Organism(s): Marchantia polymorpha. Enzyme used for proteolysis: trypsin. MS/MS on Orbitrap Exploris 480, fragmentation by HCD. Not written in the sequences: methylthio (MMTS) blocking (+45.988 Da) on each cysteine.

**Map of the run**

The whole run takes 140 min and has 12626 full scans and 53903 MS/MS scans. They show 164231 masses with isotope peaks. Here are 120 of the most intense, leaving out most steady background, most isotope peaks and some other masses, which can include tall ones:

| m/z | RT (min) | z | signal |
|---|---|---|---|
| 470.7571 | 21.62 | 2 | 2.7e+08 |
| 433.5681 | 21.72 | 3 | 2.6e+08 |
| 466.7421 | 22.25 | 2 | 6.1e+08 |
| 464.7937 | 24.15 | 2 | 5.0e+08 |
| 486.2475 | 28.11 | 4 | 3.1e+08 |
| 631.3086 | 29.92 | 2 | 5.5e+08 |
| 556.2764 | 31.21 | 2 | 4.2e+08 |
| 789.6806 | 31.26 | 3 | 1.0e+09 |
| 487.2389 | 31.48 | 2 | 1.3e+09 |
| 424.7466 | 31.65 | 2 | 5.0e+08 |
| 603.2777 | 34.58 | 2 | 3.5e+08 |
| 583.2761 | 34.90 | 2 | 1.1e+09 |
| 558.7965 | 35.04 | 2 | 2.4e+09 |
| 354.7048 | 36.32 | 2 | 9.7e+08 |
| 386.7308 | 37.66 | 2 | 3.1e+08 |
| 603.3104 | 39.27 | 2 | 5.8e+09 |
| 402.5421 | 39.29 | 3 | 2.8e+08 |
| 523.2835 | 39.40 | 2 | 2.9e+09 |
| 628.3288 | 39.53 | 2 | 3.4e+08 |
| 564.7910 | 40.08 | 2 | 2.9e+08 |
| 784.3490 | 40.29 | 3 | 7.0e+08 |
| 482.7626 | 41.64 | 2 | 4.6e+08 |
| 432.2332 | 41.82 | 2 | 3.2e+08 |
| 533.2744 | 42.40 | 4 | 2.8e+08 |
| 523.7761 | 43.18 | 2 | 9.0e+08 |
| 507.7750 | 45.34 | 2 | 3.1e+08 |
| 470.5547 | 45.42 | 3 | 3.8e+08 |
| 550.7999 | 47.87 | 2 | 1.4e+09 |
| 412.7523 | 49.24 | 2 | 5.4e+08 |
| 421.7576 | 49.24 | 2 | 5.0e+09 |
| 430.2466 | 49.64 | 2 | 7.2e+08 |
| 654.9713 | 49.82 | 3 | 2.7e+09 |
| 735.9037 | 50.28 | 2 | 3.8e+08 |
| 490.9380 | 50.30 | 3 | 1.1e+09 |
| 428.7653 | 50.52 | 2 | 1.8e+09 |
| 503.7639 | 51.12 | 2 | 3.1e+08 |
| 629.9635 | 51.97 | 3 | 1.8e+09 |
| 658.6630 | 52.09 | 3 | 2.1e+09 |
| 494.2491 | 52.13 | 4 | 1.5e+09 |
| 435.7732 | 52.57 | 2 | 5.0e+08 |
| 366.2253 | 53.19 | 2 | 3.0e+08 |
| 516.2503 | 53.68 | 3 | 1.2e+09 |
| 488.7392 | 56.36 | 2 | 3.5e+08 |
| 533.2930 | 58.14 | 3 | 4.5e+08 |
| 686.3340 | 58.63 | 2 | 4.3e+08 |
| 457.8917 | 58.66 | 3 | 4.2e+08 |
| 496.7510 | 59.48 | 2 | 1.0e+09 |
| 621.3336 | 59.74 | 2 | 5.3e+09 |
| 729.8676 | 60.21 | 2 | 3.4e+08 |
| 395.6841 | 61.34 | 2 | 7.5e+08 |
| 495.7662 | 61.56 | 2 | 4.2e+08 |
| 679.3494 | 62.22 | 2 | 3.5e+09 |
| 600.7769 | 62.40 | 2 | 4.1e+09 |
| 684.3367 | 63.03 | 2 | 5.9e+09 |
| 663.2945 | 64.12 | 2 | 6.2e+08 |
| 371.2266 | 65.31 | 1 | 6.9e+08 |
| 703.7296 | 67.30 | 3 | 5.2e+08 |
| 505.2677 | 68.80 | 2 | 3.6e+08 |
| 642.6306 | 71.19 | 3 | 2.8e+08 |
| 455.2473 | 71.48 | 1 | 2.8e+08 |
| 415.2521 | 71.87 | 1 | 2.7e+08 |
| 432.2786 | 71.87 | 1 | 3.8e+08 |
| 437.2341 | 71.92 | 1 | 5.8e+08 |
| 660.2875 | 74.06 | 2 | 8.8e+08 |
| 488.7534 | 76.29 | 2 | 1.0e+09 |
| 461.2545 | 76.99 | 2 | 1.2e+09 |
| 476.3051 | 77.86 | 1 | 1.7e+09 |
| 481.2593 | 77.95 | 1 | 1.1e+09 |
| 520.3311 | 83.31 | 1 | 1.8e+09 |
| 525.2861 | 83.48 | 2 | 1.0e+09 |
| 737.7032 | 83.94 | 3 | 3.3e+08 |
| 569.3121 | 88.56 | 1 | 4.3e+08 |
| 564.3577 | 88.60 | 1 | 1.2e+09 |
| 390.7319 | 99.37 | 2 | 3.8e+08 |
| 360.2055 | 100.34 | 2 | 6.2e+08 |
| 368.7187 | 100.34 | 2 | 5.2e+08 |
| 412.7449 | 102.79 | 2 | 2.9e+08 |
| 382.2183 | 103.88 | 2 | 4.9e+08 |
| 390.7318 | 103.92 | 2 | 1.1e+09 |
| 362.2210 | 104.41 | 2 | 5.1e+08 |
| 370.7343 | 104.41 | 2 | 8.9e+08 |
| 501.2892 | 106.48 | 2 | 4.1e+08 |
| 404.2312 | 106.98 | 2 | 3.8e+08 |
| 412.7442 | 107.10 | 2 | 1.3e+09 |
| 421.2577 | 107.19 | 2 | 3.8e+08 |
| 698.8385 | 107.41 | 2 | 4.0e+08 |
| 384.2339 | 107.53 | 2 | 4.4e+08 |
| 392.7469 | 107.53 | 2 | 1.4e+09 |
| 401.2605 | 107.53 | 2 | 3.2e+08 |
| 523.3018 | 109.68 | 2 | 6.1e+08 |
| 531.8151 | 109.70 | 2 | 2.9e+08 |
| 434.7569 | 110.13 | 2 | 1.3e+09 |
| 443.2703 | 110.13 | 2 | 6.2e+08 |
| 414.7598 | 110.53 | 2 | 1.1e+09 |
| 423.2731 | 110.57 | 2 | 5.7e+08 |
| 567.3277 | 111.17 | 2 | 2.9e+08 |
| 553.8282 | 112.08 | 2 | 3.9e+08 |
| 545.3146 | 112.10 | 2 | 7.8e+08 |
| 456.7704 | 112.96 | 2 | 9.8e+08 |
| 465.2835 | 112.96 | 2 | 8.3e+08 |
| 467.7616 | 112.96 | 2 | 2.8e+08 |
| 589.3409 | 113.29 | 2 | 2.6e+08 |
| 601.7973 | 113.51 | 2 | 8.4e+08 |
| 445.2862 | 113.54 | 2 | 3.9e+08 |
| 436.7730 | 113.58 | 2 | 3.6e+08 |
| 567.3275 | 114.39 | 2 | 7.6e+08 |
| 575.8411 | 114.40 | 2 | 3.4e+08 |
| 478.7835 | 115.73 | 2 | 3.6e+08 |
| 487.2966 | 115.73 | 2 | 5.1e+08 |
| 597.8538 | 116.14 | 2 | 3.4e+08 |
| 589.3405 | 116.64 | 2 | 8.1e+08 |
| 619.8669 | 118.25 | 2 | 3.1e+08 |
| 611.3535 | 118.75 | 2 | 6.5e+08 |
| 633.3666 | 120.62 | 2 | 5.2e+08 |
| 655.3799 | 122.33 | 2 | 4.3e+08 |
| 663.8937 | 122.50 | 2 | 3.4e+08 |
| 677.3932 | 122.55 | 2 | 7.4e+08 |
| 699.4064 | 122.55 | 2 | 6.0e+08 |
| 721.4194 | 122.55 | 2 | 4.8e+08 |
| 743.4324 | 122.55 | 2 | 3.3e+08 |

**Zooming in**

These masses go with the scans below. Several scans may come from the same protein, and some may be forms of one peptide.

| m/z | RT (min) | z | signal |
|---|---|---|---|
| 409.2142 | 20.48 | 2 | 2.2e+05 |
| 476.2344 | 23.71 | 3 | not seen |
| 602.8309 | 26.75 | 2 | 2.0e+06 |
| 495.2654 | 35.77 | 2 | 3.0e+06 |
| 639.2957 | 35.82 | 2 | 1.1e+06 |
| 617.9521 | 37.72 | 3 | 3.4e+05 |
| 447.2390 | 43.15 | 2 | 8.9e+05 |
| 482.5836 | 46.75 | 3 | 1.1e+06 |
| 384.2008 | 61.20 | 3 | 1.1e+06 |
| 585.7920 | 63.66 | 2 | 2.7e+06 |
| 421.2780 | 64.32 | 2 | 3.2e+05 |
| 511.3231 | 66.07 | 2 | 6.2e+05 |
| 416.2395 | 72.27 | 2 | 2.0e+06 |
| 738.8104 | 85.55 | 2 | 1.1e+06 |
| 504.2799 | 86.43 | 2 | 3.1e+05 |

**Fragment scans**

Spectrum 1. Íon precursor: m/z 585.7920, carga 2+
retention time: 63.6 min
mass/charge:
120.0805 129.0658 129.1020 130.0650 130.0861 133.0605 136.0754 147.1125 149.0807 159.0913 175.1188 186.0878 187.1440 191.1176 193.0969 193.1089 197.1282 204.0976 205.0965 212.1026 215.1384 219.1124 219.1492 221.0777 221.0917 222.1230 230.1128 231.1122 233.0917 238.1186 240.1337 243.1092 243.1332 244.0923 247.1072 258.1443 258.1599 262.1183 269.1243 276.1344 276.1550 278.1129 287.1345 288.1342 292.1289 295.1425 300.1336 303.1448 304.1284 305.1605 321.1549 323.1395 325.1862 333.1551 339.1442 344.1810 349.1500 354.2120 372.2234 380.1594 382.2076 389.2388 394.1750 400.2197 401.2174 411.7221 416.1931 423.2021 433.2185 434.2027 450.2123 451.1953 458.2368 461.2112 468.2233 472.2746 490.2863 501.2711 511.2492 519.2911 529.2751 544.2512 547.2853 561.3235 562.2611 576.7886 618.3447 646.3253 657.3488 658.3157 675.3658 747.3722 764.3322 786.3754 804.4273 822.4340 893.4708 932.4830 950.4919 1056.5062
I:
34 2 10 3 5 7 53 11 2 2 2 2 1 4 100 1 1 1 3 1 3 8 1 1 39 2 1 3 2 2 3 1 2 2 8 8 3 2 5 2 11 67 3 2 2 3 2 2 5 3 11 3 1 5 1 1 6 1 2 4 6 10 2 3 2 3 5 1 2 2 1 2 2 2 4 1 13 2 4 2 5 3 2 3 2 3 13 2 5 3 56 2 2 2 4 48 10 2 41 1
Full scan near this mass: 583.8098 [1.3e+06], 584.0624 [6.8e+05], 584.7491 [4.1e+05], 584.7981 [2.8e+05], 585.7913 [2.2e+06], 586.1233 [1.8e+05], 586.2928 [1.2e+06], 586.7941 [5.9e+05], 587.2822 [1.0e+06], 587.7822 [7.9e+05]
Interpretation: GYGAFGGATLEK, probability 99%
Annotation: 120.0805 = imm. F | 129.0658 = internal-GA | 129.1020 = y1-18 | 130.0861 = y1-17 | 136.0754 = imm. Y | 147.1125 = y1 | 186.0878 = internal-GGA | 187.1440 = internal-TL-28 | 191.1176 = internal-AF-28 | 193.0969 = a2 | 197.1282 = internal-TL-18 | 205.0965 = internal-FG | 212.1026 = internal-GAT-18 | 215.1384 = internal-TL | 219.1124 = internal-AF | 221.0917 = b2 | 230.1128 = internal-GAT | 243.1332 = internal-LE | 258.1443 = y2-18 | 262.1183 = internal-FGG | 276.1344 = internal-GAF | 276.1550 = y2 | 278.1129 = b3 | 287.1345 = internal-GGAT | 292.1289 = internal-YGA | 321.1549 = a4 | 333.1551 = internal-GAFG | 344.1810 = internal-TLE | 349.1500 = b4 | 389.2388 = y3 | 411.7221 = y8(2+) | 472.2746 = y4-18 | 490.2863 = y4 | 561.3235 = y5 | 576.7886 = parent-18(2+) | 618.3447 = y6 | 657.3488 = y7-18 | 675.3658 = y7 | 764.3322 = b9-18 | 804.4273 = y8-18 | 822.4340 = y8 | 893.4708 = y9 | 932.4830 = y10-18 | 950.4919 = y10

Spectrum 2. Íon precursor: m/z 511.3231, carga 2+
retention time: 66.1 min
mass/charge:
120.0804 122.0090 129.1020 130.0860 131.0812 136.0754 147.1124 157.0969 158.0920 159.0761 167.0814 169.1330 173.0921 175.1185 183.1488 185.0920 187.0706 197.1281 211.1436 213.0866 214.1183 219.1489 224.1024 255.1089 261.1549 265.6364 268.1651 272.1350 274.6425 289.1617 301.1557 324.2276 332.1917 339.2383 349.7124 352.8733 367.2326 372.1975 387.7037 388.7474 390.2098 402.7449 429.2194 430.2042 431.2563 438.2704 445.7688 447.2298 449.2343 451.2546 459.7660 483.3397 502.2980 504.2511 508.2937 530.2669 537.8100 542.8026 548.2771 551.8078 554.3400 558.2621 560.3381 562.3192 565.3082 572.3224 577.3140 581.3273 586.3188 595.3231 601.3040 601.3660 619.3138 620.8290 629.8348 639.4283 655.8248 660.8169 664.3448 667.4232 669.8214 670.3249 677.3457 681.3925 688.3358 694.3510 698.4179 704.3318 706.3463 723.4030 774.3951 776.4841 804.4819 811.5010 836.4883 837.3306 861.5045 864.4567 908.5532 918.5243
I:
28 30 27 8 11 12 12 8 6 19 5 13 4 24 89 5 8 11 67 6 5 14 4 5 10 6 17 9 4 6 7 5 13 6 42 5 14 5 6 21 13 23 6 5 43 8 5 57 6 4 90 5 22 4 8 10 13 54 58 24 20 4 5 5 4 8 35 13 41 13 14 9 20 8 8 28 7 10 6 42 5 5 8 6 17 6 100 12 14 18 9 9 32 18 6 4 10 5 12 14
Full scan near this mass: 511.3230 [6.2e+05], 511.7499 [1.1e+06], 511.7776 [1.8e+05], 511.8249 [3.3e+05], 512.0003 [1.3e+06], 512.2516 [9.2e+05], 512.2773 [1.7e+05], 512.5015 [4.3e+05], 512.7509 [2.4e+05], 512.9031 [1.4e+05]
Interpretation: IPLPVAVANK, probability 99%
Annotation: 129.1020 = y1-18 | 130.0860 = y1-17 | 147.1124 = y1 | 183.1488 = a2 | 211.1436 = b2 | 261.1549 = y2 | 268.1651 = internal-PVA | 324.2276 = b3 | 332.1917 = y3 | 349.7124 = y7(2+) | 367.2326 = internal-PVAV | 431.2563 = y4 | 438.2704 = internal-PVAVA | 502.2980 = y5 | 601.3660 = y6 | 681.3925 = y7-17 | 698.4179 = y7 | 811.5010 = y8 | 908.5532 = y9
Further peaks fit a co-eluting peptide: RVLGQLHGGPSSCSATGTNR (4+), giving 175.1185 = y1 | 289.1617 = y2 | 390.2098 = y3 | 447.2298 = y4 | 548.2771 = y5 | 554.3400 = b5 | 619.3138 = y6 | 667.4232 = b6 | 706.3463 = y7 | 804.4819 = b7 | 861.5045 = b8 | 918.5243 = b9

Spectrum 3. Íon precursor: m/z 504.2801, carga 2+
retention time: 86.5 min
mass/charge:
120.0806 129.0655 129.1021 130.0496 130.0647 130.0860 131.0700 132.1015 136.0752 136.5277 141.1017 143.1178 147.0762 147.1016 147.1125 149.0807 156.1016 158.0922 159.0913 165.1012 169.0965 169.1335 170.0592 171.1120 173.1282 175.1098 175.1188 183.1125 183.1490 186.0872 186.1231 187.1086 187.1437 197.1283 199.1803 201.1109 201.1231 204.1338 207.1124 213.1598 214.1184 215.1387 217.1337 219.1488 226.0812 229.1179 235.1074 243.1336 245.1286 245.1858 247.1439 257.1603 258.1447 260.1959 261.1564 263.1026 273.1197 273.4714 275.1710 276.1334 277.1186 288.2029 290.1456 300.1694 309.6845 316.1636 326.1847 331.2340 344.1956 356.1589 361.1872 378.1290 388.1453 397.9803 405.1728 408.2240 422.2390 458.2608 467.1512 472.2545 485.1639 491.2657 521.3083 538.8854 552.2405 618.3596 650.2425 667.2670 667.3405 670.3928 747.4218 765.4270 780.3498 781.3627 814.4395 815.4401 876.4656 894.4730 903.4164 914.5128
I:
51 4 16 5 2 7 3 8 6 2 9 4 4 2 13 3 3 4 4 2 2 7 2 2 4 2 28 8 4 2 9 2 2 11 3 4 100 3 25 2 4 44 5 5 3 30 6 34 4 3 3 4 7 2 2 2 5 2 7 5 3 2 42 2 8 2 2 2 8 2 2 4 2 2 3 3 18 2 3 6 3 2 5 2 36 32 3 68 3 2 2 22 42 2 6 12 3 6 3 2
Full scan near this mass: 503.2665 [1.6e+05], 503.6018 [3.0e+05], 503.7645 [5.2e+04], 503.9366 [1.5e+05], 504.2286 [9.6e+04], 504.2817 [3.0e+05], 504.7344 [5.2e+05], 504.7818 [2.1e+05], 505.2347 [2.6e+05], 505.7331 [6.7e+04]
Interpretation: IEFPVFQK, probability 99%
Annotation: 120.0806 = imm. F | 129.1021 = y1-18 | 130.0860 = y1-17 | 147.1125 = y1 | 215.1387 = a2 | 243.1336 = b2 | 257.1603 = y2-18 | 258.1447 = y2-17 | 261.1564 = y4(2+) | 275.1710 = y2 | 309.6845 = y5(2+) | 344.1956 = internal-FPV | 422.2390 = y3 | 472.2545 = internal-PVFQ | 491.2657 = internal-FPVF | 521.3083 = y4 | 618.3596 = y5 | 765.4270 = y6 | 876.4656 = y7-18 | 894.4730 = y7

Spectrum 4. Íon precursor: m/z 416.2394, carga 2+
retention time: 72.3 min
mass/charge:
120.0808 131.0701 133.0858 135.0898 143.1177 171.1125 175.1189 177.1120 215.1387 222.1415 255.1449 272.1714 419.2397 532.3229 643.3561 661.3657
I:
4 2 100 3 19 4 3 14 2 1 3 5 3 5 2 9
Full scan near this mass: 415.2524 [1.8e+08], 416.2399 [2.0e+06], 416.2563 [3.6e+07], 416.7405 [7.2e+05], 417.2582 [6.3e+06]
Interpretation: GIEIFPR, probability 99%
Annotation: 120.0808 = imm. F | 143.1177 = a2 | 171.1125 = b2 | 175.1189 = y1 | 255.1449 = y2-17 | 272.1714 = y2 | 419.2397 = y3 | 532.3229 = y4 | 643.3561 = y5-18 | 661.3657 = y5

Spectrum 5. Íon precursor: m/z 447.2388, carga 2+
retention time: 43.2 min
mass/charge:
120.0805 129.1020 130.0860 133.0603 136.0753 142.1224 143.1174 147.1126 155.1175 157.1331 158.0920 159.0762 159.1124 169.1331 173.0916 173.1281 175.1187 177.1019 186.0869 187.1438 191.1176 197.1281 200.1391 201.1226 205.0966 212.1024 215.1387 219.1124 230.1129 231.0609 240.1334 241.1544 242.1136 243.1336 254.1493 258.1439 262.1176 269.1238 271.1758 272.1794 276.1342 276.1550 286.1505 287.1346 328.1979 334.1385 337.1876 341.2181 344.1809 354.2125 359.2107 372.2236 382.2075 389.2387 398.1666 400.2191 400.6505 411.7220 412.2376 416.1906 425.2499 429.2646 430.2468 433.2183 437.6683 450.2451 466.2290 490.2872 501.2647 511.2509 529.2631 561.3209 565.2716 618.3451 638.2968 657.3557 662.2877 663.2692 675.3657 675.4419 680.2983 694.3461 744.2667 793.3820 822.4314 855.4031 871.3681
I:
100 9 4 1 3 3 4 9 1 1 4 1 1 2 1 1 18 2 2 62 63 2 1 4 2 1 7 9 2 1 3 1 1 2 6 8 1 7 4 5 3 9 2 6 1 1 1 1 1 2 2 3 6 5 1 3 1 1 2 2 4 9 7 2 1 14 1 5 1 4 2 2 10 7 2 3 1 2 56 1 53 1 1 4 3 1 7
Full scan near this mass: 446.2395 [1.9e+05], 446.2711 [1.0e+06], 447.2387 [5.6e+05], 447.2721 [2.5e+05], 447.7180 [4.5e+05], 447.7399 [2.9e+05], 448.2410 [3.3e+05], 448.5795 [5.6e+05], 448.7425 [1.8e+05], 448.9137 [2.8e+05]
Against scan 1, this peptide measures about 277.11 Da lighter. The peaks in common include scan 1's y2, y3, y4, y5, y6, y7, y8 and y8(2+).
Interpretation: AFGGATLEK, probability 99%
Annotation: 120.0805 = imm. F | 129.1020 = y1-18 | 130.0860 = y1-17 | 147.1126 = y1 | 173.0916 = internal-AT | 177.1019 = internal-FG-28 | 186.0869 = internal-GGA | 187.1438 = internal-TL-28 | 191.1176 = a2 | 197.1281 = internal-TL-18 | 205.0966 = internal-FG | 212.1024 = internal-GAT-18 | 215.1387 = internal-TL | 219.1124 = b2 | 230.1129 = internal-GAT | 243.1336 = internal-LE | 258.1439 = y2-18 | 262.1176 = internal-FGG | 276.1342 = b3 | 276.1550 = y2 | 287.1346 = internal-GGAT | 344.1809 = internal-TLE | 389.2387 = y3 | 411.7220 = y8(2+) | 490.2872 = y4 | 561.3209 = y5 | 618.3451 = y6 | 657.3557 = y7-18 | 675.3657 = y7 | 822.4314 = y8

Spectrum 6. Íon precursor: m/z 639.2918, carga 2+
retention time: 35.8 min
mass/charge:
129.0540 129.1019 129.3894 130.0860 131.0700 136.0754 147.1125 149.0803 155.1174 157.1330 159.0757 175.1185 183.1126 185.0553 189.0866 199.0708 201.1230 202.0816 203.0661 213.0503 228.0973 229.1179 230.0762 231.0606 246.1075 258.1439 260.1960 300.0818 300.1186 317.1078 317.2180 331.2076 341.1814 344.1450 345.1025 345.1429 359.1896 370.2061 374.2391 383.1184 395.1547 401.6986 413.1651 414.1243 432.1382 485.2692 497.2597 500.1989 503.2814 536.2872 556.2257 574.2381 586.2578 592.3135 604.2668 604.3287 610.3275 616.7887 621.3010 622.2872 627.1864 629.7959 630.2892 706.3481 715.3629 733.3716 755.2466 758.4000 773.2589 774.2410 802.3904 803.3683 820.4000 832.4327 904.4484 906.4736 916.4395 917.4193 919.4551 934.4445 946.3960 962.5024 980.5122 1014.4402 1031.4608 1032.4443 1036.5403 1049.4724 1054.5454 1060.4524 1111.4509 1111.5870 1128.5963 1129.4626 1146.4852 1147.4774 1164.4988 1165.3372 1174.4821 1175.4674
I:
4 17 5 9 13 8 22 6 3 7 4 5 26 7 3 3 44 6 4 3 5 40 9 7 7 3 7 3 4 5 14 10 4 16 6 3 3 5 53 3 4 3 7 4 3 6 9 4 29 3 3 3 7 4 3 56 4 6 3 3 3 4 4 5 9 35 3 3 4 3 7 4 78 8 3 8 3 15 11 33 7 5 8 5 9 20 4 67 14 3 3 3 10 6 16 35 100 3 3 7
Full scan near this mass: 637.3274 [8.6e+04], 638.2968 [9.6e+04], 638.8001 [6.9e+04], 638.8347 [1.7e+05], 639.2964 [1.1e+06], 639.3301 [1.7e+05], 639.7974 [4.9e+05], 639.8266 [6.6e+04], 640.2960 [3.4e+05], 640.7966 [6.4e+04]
Interpretation: IDDNSETEGGLK, probability 90%
Annotation: 129.1019 = y1-18 | 130.0860 = y1-17 | 147.1125 = y1 | 201.1230 = a2 | 202.0816 = internal-NS | 203.0661 = internal-DD-28 | 229.1179 = b2 | 230.0762 = internal-DN | 231.0606 = internal-DD | 260.1960 = y2 | 317.1078 = internal-DNS | 317.2180 = y3 | 344.1450 = b3 | 345.1025 = internal-DDN | 345.1429 = internal-TEGG | 374.2391 = y4 | 401.6986 = y8-18(2+) | 432.1382 = internal-DDNS | 485.2692 = y5-18 | 503.2814 = y5 | 574.2381 = y11-17(2+) | 604.3287 = y6 | 630.2892 = parent-18(2+) | 715.3629 = y7-18 | 733.3716 = y7 | 802.3904 = y8-18 | 820.4000 = y8 | 916.4395 = y9-18 | 917.4193 = y9-17 | 934.4445 = y9 | 1031.4608 = y10-18 | 1032.4443 = y10-17 | 1049.4724 = y10 | 1146.4852 = y11-18 | 1147.4774 = y11-17 | 1164.4988 = y11

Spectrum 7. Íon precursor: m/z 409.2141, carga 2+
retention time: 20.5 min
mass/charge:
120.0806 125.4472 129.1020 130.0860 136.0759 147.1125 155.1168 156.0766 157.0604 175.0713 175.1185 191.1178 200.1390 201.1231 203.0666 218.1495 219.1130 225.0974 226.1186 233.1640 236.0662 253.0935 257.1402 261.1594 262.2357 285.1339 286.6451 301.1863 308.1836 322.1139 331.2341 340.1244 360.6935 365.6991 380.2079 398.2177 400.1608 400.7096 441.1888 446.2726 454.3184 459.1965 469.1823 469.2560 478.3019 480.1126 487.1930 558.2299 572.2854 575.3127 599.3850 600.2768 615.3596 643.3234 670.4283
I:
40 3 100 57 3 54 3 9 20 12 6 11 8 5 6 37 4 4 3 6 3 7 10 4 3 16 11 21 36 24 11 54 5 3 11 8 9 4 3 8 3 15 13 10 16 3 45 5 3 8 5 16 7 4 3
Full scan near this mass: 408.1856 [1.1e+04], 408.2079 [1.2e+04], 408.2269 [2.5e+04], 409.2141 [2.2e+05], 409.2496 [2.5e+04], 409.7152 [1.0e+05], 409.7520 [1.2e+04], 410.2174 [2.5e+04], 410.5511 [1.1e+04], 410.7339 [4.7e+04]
Interpretation: SDHFIAK, probability 99%
Annotation: 120.0806 = imm. F | 129.1020 = y1-18 | 130.0860 = y1-17 | 147.1125 = y1 | 175.0713 = a2 | 200.1390 = y2-18 | 201.1231 = y2-17 | 203.0666 = b2 | 218.1495 = y2 | 225.0974 = internal-DH-28 | 233.1640 = internal-FI-28 | 253.0935 = internal-DH | 257.1402 = internal-HF-28 | 261.1594 = internal-FI | 285.1339 = internal-HF | 308.1836 = y5(2+) | 322.1139 = b3-18 | 331.2341 = y3 | 340.1244 = b3 | 365.6991 = y6(2+) | 398.2177 = internal-HFI | 400.1608 = internal-DHF | 459.1965 = a4 | 469.1823 = b4-18 | 469.2560 = internal-HFIA | 478.3019 = y4 | 487.1930 = b4 | 572.2854 = a5 | 600.2768 = b5 | 615.3596 = y5

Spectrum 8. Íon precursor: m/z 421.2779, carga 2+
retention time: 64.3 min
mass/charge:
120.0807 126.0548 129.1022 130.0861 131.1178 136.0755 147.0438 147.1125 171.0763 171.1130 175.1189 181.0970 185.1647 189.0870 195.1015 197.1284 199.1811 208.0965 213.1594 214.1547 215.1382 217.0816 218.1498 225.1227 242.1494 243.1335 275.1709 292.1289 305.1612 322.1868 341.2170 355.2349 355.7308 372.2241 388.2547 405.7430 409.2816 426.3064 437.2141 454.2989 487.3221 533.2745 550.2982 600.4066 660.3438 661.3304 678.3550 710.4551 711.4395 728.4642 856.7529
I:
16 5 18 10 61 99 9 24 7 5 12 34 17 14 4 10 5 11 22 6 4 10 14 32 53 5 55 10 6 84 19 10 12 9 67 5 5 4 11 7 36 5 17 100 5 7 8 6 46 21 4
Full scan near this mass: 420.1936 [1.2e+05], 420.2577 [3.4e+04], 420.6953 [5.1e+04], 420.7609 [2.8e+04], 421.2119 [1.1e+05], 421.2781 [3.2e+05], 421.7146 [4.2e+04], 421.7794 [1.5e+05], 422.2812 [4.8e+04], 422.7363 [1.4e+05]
Interpretation: LQLVLGAK, probability 99%
Annotation: 129.1022 = y1-18 | 130.0861 = y1-17 | 147.1125 = y1 | 171.1130 = internal-LG | 185.1647 = internal-LV-28 | 213.1594 = internal-LV | 214.1547 = a2 | 218.1498 = y2 | 225.1227 = b2-17 | 242.1494 = b2 | 275.1709 = y3 | 341.2170 = internal-QLV | 355.2349 = b3 | 388.2547 = y4 | 426.3064 = a4 | 454.2989 = b4 | 487.3221 = y5 | 600.4066 = y6 | 711.4395 = y7-17 | 728.4642 = y7

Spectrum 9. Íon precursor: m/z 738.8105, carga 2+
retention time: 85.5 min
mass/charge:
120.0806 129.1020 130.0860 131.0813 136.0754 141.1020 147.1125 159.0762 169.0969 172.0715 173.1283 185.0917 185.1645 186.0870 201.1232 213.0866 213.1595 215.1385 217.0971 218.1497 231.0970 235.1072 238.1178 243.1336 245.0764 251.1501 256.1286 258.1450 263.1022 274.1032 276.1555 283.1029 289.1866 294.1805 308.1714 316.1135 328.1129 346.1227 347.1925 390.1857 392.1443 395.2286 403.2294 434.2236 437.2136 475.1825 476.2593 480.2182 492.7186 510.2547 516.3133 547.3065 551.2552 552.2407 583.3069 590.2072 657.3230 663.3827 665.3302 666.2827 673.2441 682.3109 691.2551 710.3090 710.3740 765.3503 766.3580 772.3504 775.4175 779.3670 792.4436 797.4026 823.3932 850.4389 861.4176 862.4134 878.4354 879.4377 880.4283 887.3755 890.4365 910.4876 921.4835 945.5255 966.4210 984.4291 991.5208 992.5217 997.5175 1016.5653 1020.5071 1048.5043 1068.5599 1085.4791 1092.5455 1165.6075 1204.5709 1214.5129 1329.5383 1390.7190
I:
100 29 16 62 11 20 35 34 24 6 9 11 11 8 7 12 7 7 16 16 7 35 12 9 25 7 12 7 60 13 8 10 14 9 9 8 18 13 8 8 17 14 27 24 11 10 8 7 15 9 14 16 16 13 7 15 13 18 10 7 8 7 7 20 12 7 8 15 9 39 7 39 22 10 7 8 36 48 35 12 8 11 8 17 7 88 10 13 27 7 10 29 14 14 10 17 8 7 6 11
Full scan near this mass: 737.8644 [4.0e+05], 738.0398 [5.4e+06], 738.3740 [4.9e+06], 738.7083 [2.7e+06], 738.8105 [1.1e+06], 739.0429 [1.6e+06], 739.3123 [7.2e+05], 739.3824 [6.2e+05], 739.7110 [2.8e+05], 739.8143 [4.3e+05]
Interpretation: FDETPDDFDTFK, probability 99%
Annotation: 120.0806 = imm. F | 129.1020 = y1-18 | 130.0860 = y1-17 | 147.1125 = y1 | 235.1072 = a2 | 263.1022 = b2 | 294.1805 = y2 | 328.1129 = internal-PDD | 346.1227 = internal-DET | 392.1443 = b3 | 395.2286 = y3 | 475.1825 = b4-18 | 492.7186 = y8(2+) | 510.2547 = y4 | 590.2072 = internal-PDDFD | 657.3230 = y5 | 691.2551 = internal-PDDFDT | 772.3504 = y6 | 887.3755 = y7 | 966.4210 = y8-18 | 984.4291 = y8 | 1085.4791 = y9 | 1214.5129 = y10 | 1329.5383 = y11
Further peaks fit a co-eluting peptide: LGEHNIDVLEGNEQFINAAK (3+), giving 218.1497 = y2 | 289.1866 = y3 | 403.2294 = y4 | 437.2136 = b4 | 516.3133 = y5 | 551.2552 = b5 | 663.3827 = y6 | 779.3670 = b7 | 878.4354 = b8 | 991.5208 = b9

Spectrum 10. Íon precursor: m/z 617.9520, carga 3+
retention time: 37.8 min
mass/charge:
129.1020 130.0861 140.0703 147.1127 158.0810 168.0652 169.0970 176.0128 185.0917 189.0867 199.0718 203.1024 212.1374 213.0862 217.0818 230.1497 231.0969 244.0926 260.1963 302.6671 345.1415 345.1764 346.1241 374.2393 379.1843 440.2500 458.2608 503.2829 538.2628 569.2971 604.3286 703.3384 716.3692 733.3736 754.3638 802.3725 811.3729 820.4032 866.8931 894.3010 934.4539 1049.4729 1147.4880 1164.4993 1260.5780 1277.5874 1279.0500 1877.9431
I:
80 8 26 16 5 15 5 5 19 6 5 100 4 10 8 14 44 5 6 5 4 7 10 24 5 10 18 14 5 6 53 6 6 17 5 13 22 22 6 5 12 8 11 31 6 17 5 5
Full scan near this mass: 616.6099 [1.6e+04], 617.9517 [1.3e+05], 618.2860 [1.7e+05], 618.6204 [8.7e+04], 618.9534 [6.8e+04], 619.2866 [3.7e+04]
Compared with scan 6, the neutral mass is about 574.27 Da heavier. The peaks in common include that scan's y4, y5, y6, y7, y8, y9, y10 and y11.
Interpretation: TEDTKIDDNSETEGGLK, probability 99%
Annotation: 129.1020 = y1-18 | 130.0861 = y1-17 | 147.1127 = y1 | 189.0867 = internal-DT-28 | 199.0718 = internal-DT-18 | 203.1024 = a2 | 212.1374 = internal-TK-18 | 213.0862 = b2-18 | 217.0818 = internal-DT | 230.1497 = internal-TK | 231.0969 = b2 | 244.0926 = internal-EGG | 260.1963 = y2 | 302.6671 = y6(2+) | 345.1415 = internal-TEGG | 345.1764 = internal-DTK | 346.1241 = b3 | 374.2393 = y4 | 458.2608 = internal-DTKI | 503.2829 = y5 | 604.3286 = y6 | 703.3384 = y13(2+) | 733.3736 = y7 | 802.3725 = y15-18(2+) | 811.3729 = y15(2+) | 820.4032 = y8 | 866.8931 = y16-18(2+) | 934.4539 = y9 | 1049.4729 = y10 | 1164.4993 = y11 | 1277.5874 = y12

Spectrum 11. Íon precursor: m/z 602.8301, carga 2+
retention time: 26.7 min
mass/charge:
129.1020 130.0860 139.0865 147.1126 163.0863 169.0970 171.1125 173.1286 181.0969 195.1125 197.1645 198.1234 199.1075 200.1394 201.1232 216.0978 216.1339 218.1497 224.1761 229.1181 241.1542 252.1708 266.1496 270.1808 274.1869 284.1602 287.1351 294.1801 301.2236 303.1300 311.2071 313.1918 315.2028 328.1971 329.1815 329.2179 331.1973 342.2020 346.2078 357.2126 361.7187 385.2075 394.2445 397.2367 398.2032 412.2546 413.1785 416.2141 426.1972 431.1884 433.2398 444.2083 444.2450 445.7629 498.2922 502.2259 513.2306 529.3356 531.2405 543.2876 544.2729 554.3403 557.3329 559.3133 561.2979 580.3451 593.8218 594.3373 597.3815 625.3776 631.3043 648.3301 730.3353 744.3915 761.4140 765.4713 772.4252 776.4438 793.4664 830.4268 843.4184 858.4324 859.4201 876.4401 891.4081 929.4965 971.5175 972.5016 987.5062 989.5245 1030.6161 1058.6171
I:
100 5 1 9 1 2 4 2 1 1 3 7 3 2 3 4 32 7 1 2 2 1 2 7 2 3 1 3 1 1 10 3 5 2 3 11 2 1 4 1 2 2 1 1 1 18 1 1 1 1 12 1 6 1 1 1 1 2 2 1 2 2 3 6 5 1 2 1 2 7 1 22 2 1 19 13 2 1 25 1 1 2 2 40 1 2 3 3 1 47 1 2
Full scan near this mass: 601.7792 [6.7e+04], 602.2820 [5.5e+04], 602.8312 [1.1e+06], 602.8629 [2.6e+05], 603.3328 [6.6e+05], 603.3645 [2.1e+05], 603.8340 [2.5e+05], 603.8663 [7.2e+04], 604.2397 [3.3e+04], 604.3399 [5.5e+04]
Interpretation: SKLDLSQSQAK, probability 99%
Annotation: 129.1020 = y1-18 | 130.0860 = y1-17 | 147.1126 = y1 | 198.1234 = b2-18 | 199.1075 = b2-17 | 200.1394 = y2-18 | 201.1232 = y2-17 | 216.0978 = internal-SQ | 216.1339 = b2 | 218.1497 = y2 | 229.1181 = internal-LD | 287.1351 = internal-SQA | 301.2236 = a3 | 303.1300 = internal-SQS | 311.2071 = b3-18 | 328.1971 = y3-18 | 329.1815 = y3-17 | 329.2179 = b3 | 342.2020 = internal-LDL | 346.2078 = y3 | 357.2126 = internal-KLD | 416.2141 = y4-17 | 431.1884 = internal-SQSQ | 433.2398 = y4 | 444.2083 = internal-DLSQ | 444.2450 = b4 | 529.3356 = a5 | 543.2876 = y5-18 | 544.2729 = y5-17 | 557.3329 = b5 | 559.3133 = y10(2+) | 561.2979 = y5 | 593.8218 = parent-18(2+) | 631.3043 = y6-17 | 648.3301 = y6 | 744.3915 = y7-17 | 761.4140 = y7 | 772.4252 = b7 | 858.4324 = y8-18 | 859.4201 = y8-17 | 876.4401 = y8 | 971.5175 = y9-18 | 972.5016 = y9-17 | 987.5062 = b9 | 989.5245 = y9
Further peaks fit a co-eluting peptide: RVVAQAPAPPAK (2+), giving 315.2028 = y3 | 412.2546 = y4 | 554.3403 = b5 | 580.3451 = y6 | 625.3776 = b6 | 793.4664 = b8

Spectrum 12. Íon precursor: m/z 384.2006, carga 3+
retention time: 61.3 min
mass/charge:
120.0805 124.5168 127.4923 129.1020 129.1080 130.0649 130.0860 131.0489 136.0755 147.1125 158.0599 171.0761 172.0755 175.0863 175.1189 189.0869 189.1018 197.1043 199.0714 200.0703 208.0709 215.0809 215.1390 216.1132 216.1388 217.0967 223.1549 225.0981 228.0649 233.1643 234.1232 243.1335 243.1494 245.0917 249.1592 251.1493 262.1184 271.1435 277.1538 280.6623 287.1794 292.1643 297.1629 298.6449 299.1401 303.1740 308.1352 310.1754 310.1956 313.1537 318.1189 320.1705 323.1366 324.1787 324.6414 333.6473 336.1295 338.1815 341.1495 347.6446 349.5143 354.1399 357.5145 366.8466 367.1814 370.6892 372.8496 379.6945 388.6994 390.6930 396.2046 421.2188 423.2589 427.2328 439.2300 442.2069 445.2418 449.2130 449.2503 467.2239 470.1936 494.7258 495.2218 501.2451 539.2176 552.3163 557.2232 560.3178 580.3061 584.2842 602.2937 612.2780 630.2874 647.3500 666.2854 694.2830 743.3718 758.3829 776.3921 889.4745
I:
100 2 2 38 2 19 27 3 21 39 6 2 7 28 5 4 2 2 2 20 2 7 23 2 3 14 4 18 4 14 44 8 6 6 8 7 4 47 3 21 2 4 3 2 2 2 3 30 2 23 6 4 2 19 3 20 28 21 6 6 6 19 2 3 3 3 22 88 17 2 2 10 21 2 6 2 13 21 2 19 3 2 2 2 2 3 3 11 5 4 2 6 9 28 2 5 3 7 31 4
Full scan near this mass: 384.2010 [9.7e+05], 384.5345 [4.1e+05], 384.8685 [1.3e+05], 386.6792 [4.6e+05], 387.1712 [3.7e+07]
Interpretation: NFLESHLYK, probability 99%
Annotation: 120.0805 = imm. F | 129.1020 = y1-18 | 130.0860 = y1-17 | 136.0755 = imm. Y | 147.1125 = y1 | 197.1043 = internal-SH-28 | 215.1390 = internal-LE-28 | 223.1549 = internal-HL-28 | 225.0981 = internal-SH | 234.1232 = a2 | 243.1335 = internal-LE | 245.0917 = b2-17 | 249.1592 = internal-LY-28 | 251.1493 = internal-HL | 262.1184 = b2 | 277.1538 = internal-LY | 280.6623 = y4(2+) | 292.1643 = y2-18 | 297.1629 = y7(3+) | 310.1754 = y2 | 320.1705 = internal-SHL-18 | 324.1787 = y5(2+) | 336.1295 = internal-ESH-18 | 338.1815 = internal-SHL | 354.1399 = internal-ESH | 379.6945 = y6-18(2+) | 388.6994 = y6(2+) | 423.2589 = y3 | 445.2418 = y7(2+) | 467.2239 = internal-LESH | 501.2451 = internal-SHLY | 560.3178 = y4 | 647.3500 = y5 | 758.3829 = y6-18 | 776.3921 = y6 | 889.4745 = y7

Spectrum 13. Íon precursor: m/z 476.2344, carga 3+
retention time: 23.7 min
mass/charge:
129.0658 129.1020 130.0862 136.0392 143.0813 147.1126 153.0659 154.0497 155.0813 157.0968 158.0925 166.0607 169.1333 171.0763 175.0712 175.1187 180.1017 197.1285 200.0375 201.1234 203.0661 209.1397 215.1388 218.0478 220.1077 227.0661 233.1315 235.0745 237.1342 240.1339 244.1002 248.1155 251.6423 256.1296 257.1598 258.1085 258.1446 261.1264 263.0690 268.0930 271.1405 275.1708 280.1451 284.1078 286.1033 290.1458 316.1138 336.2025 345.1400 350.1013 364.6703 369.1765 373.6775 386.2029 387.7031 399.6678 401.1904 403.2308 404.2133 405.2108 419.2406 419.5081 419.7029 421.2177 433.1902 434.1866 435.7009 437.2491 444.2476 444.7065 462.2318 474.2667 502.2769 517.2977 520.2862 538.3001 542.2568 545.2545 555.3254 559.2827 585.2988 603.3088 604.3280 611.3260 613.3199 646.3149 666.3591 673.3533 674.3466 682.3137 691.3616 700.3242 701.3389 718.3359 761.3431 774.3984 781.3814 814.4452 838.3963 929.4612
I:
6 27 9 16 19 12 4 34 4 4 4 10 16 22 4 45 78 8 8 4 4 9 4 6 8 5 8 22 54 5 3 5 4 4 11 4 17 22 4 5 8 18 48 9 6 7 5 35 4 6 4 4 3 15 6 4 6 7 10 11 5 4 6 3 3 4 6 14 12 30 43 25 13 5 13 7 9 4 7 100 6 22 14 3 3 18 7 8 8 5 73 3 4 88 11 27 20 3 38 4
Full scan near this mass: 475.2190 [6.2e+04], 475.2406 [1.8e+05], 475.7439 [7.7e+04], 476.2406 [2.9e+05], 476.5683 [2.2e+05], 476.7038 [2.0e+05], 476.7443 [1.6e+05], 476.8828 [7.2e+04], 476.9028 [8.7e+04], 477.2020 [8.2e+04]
Interpretation: VHVTTQDSPGTER, probability 99%
Annotation: 158.0925 = y1-17 | 175.1187 = y1 | 209.1397 = a2 | 237.1342 = b2 | 256.1296 = internal-PGT | 271.1405 = y5-18(2+) | 280.1451 = y5(2+) | 336.2025 = b3 | 345.1400 = internal-TQD | 405.2108 = y3 | 419.2406 = b4-18 | 437.2491 = b4 | 462.2318 = y4 | 520.2862 = b5-18 | 538.3001 = b5 | 542.2568 = y5-17 | 559.2827 = y5 | 646.3149 = y6 | 666.3591 = b6 | 761.3431 = y7 | 781.3814 = b7

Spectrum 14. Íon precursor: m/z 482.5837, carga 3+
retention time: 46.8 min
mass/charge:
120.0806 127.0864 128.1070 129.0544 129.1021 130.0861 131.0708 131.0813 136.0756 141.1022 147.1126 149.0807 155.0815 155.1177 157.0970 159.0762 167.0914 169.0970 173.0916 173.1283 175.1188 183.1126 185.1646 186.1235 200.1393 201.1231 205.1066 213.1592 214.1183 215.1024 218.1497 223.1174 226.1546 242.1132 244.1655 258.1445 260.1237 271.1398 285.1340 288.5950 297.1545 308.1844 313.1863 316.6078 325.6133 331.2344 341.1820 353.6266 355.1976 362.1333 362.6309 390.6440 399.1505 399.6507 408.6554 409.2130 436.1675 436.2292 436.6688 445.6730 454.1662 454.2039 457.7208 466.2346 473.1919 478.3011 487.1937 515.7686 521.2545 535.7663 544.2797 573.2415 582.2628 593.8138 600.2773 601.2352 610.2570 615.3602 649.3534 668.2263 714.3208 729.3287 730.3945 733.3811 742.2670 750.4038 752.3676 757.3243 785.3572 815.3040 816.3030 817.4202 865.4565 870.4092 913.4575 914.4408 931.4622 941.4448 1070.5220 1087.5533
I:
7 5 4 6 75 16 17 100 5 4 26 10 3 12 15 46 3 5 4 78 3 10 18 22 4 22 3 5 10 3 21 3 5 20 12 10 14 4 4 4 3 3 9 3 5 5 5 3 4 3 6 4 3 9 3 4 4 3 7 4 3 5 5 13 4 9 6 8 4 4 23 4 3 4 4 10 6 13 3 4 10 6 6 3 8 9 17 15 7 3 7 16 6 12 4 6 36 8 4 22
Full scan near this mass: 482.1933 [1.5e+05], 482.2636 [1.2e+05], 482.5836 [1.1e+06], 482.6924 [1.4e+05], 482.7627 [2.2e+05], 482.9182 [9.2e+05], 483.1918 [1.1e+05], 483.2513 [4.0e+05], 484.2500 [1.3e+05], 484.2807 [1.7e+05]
Relative to scan 7, the neutral mass is about 628.32 Da heavier. Recurring here: that scan's y1, y2, y3, y4, y5 and y5(2+).
Interpretation: SATVGVNSDHFIAK, probability 99%
Annotation: 120.0806 = imm. F | 129.1021 = y1-18 | 130.0861 = y1-17 | 131.0813 = a2 | 147.1126 = y1 | 155.0815 = internal-AT-18 | 157.0970 = internal-VG | 159.0762 = b2 | 173.0916 = internal-AT | 186.1235 = internal-VN-28 | 200.1393 = y2-18 | 201.1231 = y2-17 | 214.1183 = internal-VN | 218.1497 = y2 | 242.1132 = b3-18 | 258.1445 = internal-TVG | 260.1237 = b3 | 271.1398 = internal-GVN | 285.1340 = internal-HF | 308.1844 = y5(2+) | 331.2344 = y3 | 341.1820 = b4-18 | 409.2130 = y7(2+) | 454.1662 = internal-NSDH | 457.7208 = y8-17(2+) | 466.2346 = y8(2+) | 478.3011 = y4 | 487.1937 = internal-SDHF | 515.7686 = y9(2+) | 535.7663 = y10-17(2+) | 544.2797 = y10(2+) | 593.8138 = y11(2+) | 615.3602 = y5 | 730.3945 = y6 | 817.4202 = y7 | 913.4575 = y8-18 | 914.4408 = y8-17 | 931.4622 = y8 | 1070.5220 = y10-17 | 1087.5533 = y10

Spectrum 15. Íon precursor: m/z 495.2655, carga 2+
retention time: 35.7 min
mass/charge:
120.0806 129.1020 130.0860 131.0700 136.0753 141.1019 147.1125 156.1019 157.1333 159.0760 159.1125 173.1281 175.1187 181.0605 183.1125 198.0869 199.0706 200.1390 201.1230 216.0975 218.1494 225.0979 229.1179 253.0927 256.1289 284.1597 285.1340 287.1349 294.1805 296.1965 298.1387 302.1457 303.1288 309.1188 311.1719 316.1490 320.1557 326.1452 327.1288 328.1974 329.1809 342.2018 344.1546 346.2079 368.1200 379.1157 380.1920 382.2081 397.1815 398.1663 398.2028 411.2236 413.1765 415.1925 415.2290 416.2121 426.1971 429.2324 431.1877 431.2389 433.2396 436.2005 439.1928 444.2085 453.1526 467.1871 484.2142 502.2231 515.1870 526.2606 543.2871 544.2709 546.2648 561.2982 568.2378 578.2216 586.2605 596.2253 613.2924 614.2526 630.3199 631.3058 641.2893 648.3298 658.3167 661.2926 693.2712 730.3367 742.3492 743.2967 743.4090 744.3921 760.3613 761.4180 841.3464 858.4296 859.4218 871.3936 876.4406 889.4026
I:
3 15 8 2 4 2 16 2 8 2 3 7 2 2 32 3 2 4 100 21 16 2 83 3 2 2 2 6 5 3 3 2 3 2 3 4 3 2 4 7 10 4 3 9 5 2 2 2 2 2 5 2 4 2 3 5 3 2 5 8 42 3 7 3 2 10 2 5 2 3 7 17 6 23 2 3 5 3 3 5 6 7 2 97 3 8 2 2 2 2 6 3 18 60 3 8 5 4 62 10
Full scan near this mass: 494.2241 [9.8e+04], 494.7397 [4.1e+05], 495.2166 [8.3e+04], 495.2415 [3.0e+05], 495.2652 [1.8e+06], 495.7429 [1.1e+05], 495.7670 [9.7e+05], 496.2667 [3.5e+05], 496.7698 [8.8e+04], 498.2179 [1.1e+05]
Against scan 11, this peptide measures about 215.13 Da lighter. The peaks in common include scan 11's y1, y2, y3, y4, y5, y6, y7 and y8. Shifted by that mass: that scan's b4 to 229.1179 (b2 here), b5 to 342.2018 (b3 here).
Interpretation: LDLSQSQAK, probability 99%
Annotation: 129.1020 = y1-18 | 130.0860 = y1-17 | 147.1125 = y1 | 198.0869 = internal-SQ-18 | 200.1390 = y2-18 | 201.1230 = a2 | 216.0975 = internal-SQ | 218.1494 = y2 | 229.1179 = b2 | 287.1349 = internal-SQA | 298.1387 = internal-DLS-18 | 303.1288 = internal-SQS | 316.1490 = internal-DLS | 326.1452 = internal-QSQ-18 | 328.1974 = y3-18 | 329.1809 = y3-17 | 342.2018 = b3 | 344.1546 = internal-QSQ | 346.2079 = y3 | 411.2236 = b4-18 | 415.1925 = internal-QSQA | 415.2290 = y4-18 | 416.2121 = y4-17 | 429.2324 = b4 | 431.1877 = internal-SQSQ | 433.2396 = y4 | 444.2085 = internal-DLSQ | 543.2871 = y5-18 | 544.2709 = y5-17 | 561.2982 = y5 | 630.3199 = y6-18 | 631.3058 = y6-17 | 648.3298 = y6 | 743.4090 = y7-18 | 744.3921 = y7-17 | 761.4180 = y7 | 858.4296 = y8-18 | 859.4218 = y8-17 | 876.4406 = y8

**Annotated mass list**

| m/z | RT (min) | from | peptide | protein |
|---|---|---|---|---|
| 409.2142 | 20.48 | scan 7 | SDHFIAK | Pectinesterase (A0A176WRJ2) |
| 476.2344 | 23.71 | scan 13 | VHVTTQDSPGTER | Uncharacterized protein (A0A176VDK5) |
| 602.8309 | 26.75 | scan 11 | SKLDLSQSQAK | Uncharacterized protein (A0A176WNF6) |
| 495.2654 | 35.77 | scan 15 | LDLSQSQAK | Uncharacterized protein (A0A176WNF6) |
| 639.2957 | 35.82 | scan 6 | IDDNSETEGGLK | Uncharacterized protein (A0A176VDK5) |
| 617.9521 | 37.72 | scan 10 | TEDTKIDDNSETEGGLK | Uncharacterized protein (A0A176VDK5) |
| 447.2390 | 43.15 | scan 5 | AFGGATLEK | Uncharacterized protein (A0A176WNF6) |
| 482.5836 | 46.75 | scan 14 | SATVGVNSDHFIAK | Pectinesterase (A0A176WRJ2) |
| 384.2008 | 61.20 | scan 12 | NFLESHLYK | Lipoxygenase (A0A176VTJ9) |
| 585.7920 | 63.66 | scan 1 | GYGAFGGATLEK | Uncharacterized protein (A0A176WNF6) |
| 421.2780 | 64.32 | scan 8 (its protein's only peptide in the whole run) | LQLVLGAK | BIG2 domain-containing protein (A0A176VJE1) (rests on one peptide) |
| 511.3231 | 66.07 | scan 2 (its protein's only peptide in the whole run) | IPLPVAVANK | Glutamine synthetase (A0A176VH20) (rests on one peptide) |
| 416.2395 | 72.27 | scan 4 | GIEIFPR | Lipoxygenase (A0A176VTJ9) |
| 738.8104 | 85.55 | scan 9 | FDETPDDFDTFK | Lipoxygenase (A0A176VTJ9) |
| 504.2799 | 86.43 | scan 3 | IEFPVFQK | Lipoxygenase (A0A176VTJ9) |

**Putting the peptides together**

- Scans 1, 5, 11 and 15: 4 peptides of Uncharacterized protein (AXG93_2891s1480, A0A176WNF6). These scans cover residues 141-163 of its 572 residues.
- Scans 3, 4, 9 and 12: 4 peptides of Lipoxygenase (AXG93_4776s1140, A0A176VTJ9). These scans cover residues 121-128, 368-379, 388-394 and 410-418 of its 955 residues.
- Scans 6, 10 and 13: 3 peptides of Uncharacterized protein (AXG93_592s1080, A0A176VDK5). These scans cover residues 120-132 and 204-220 of its 878 residues.
- Scans 7 and 14: 2 peptides of Pectinesterase (AXG93_1154s1860, A0A176WRJ2). These scans cover residues 193-206 of its 413 residues.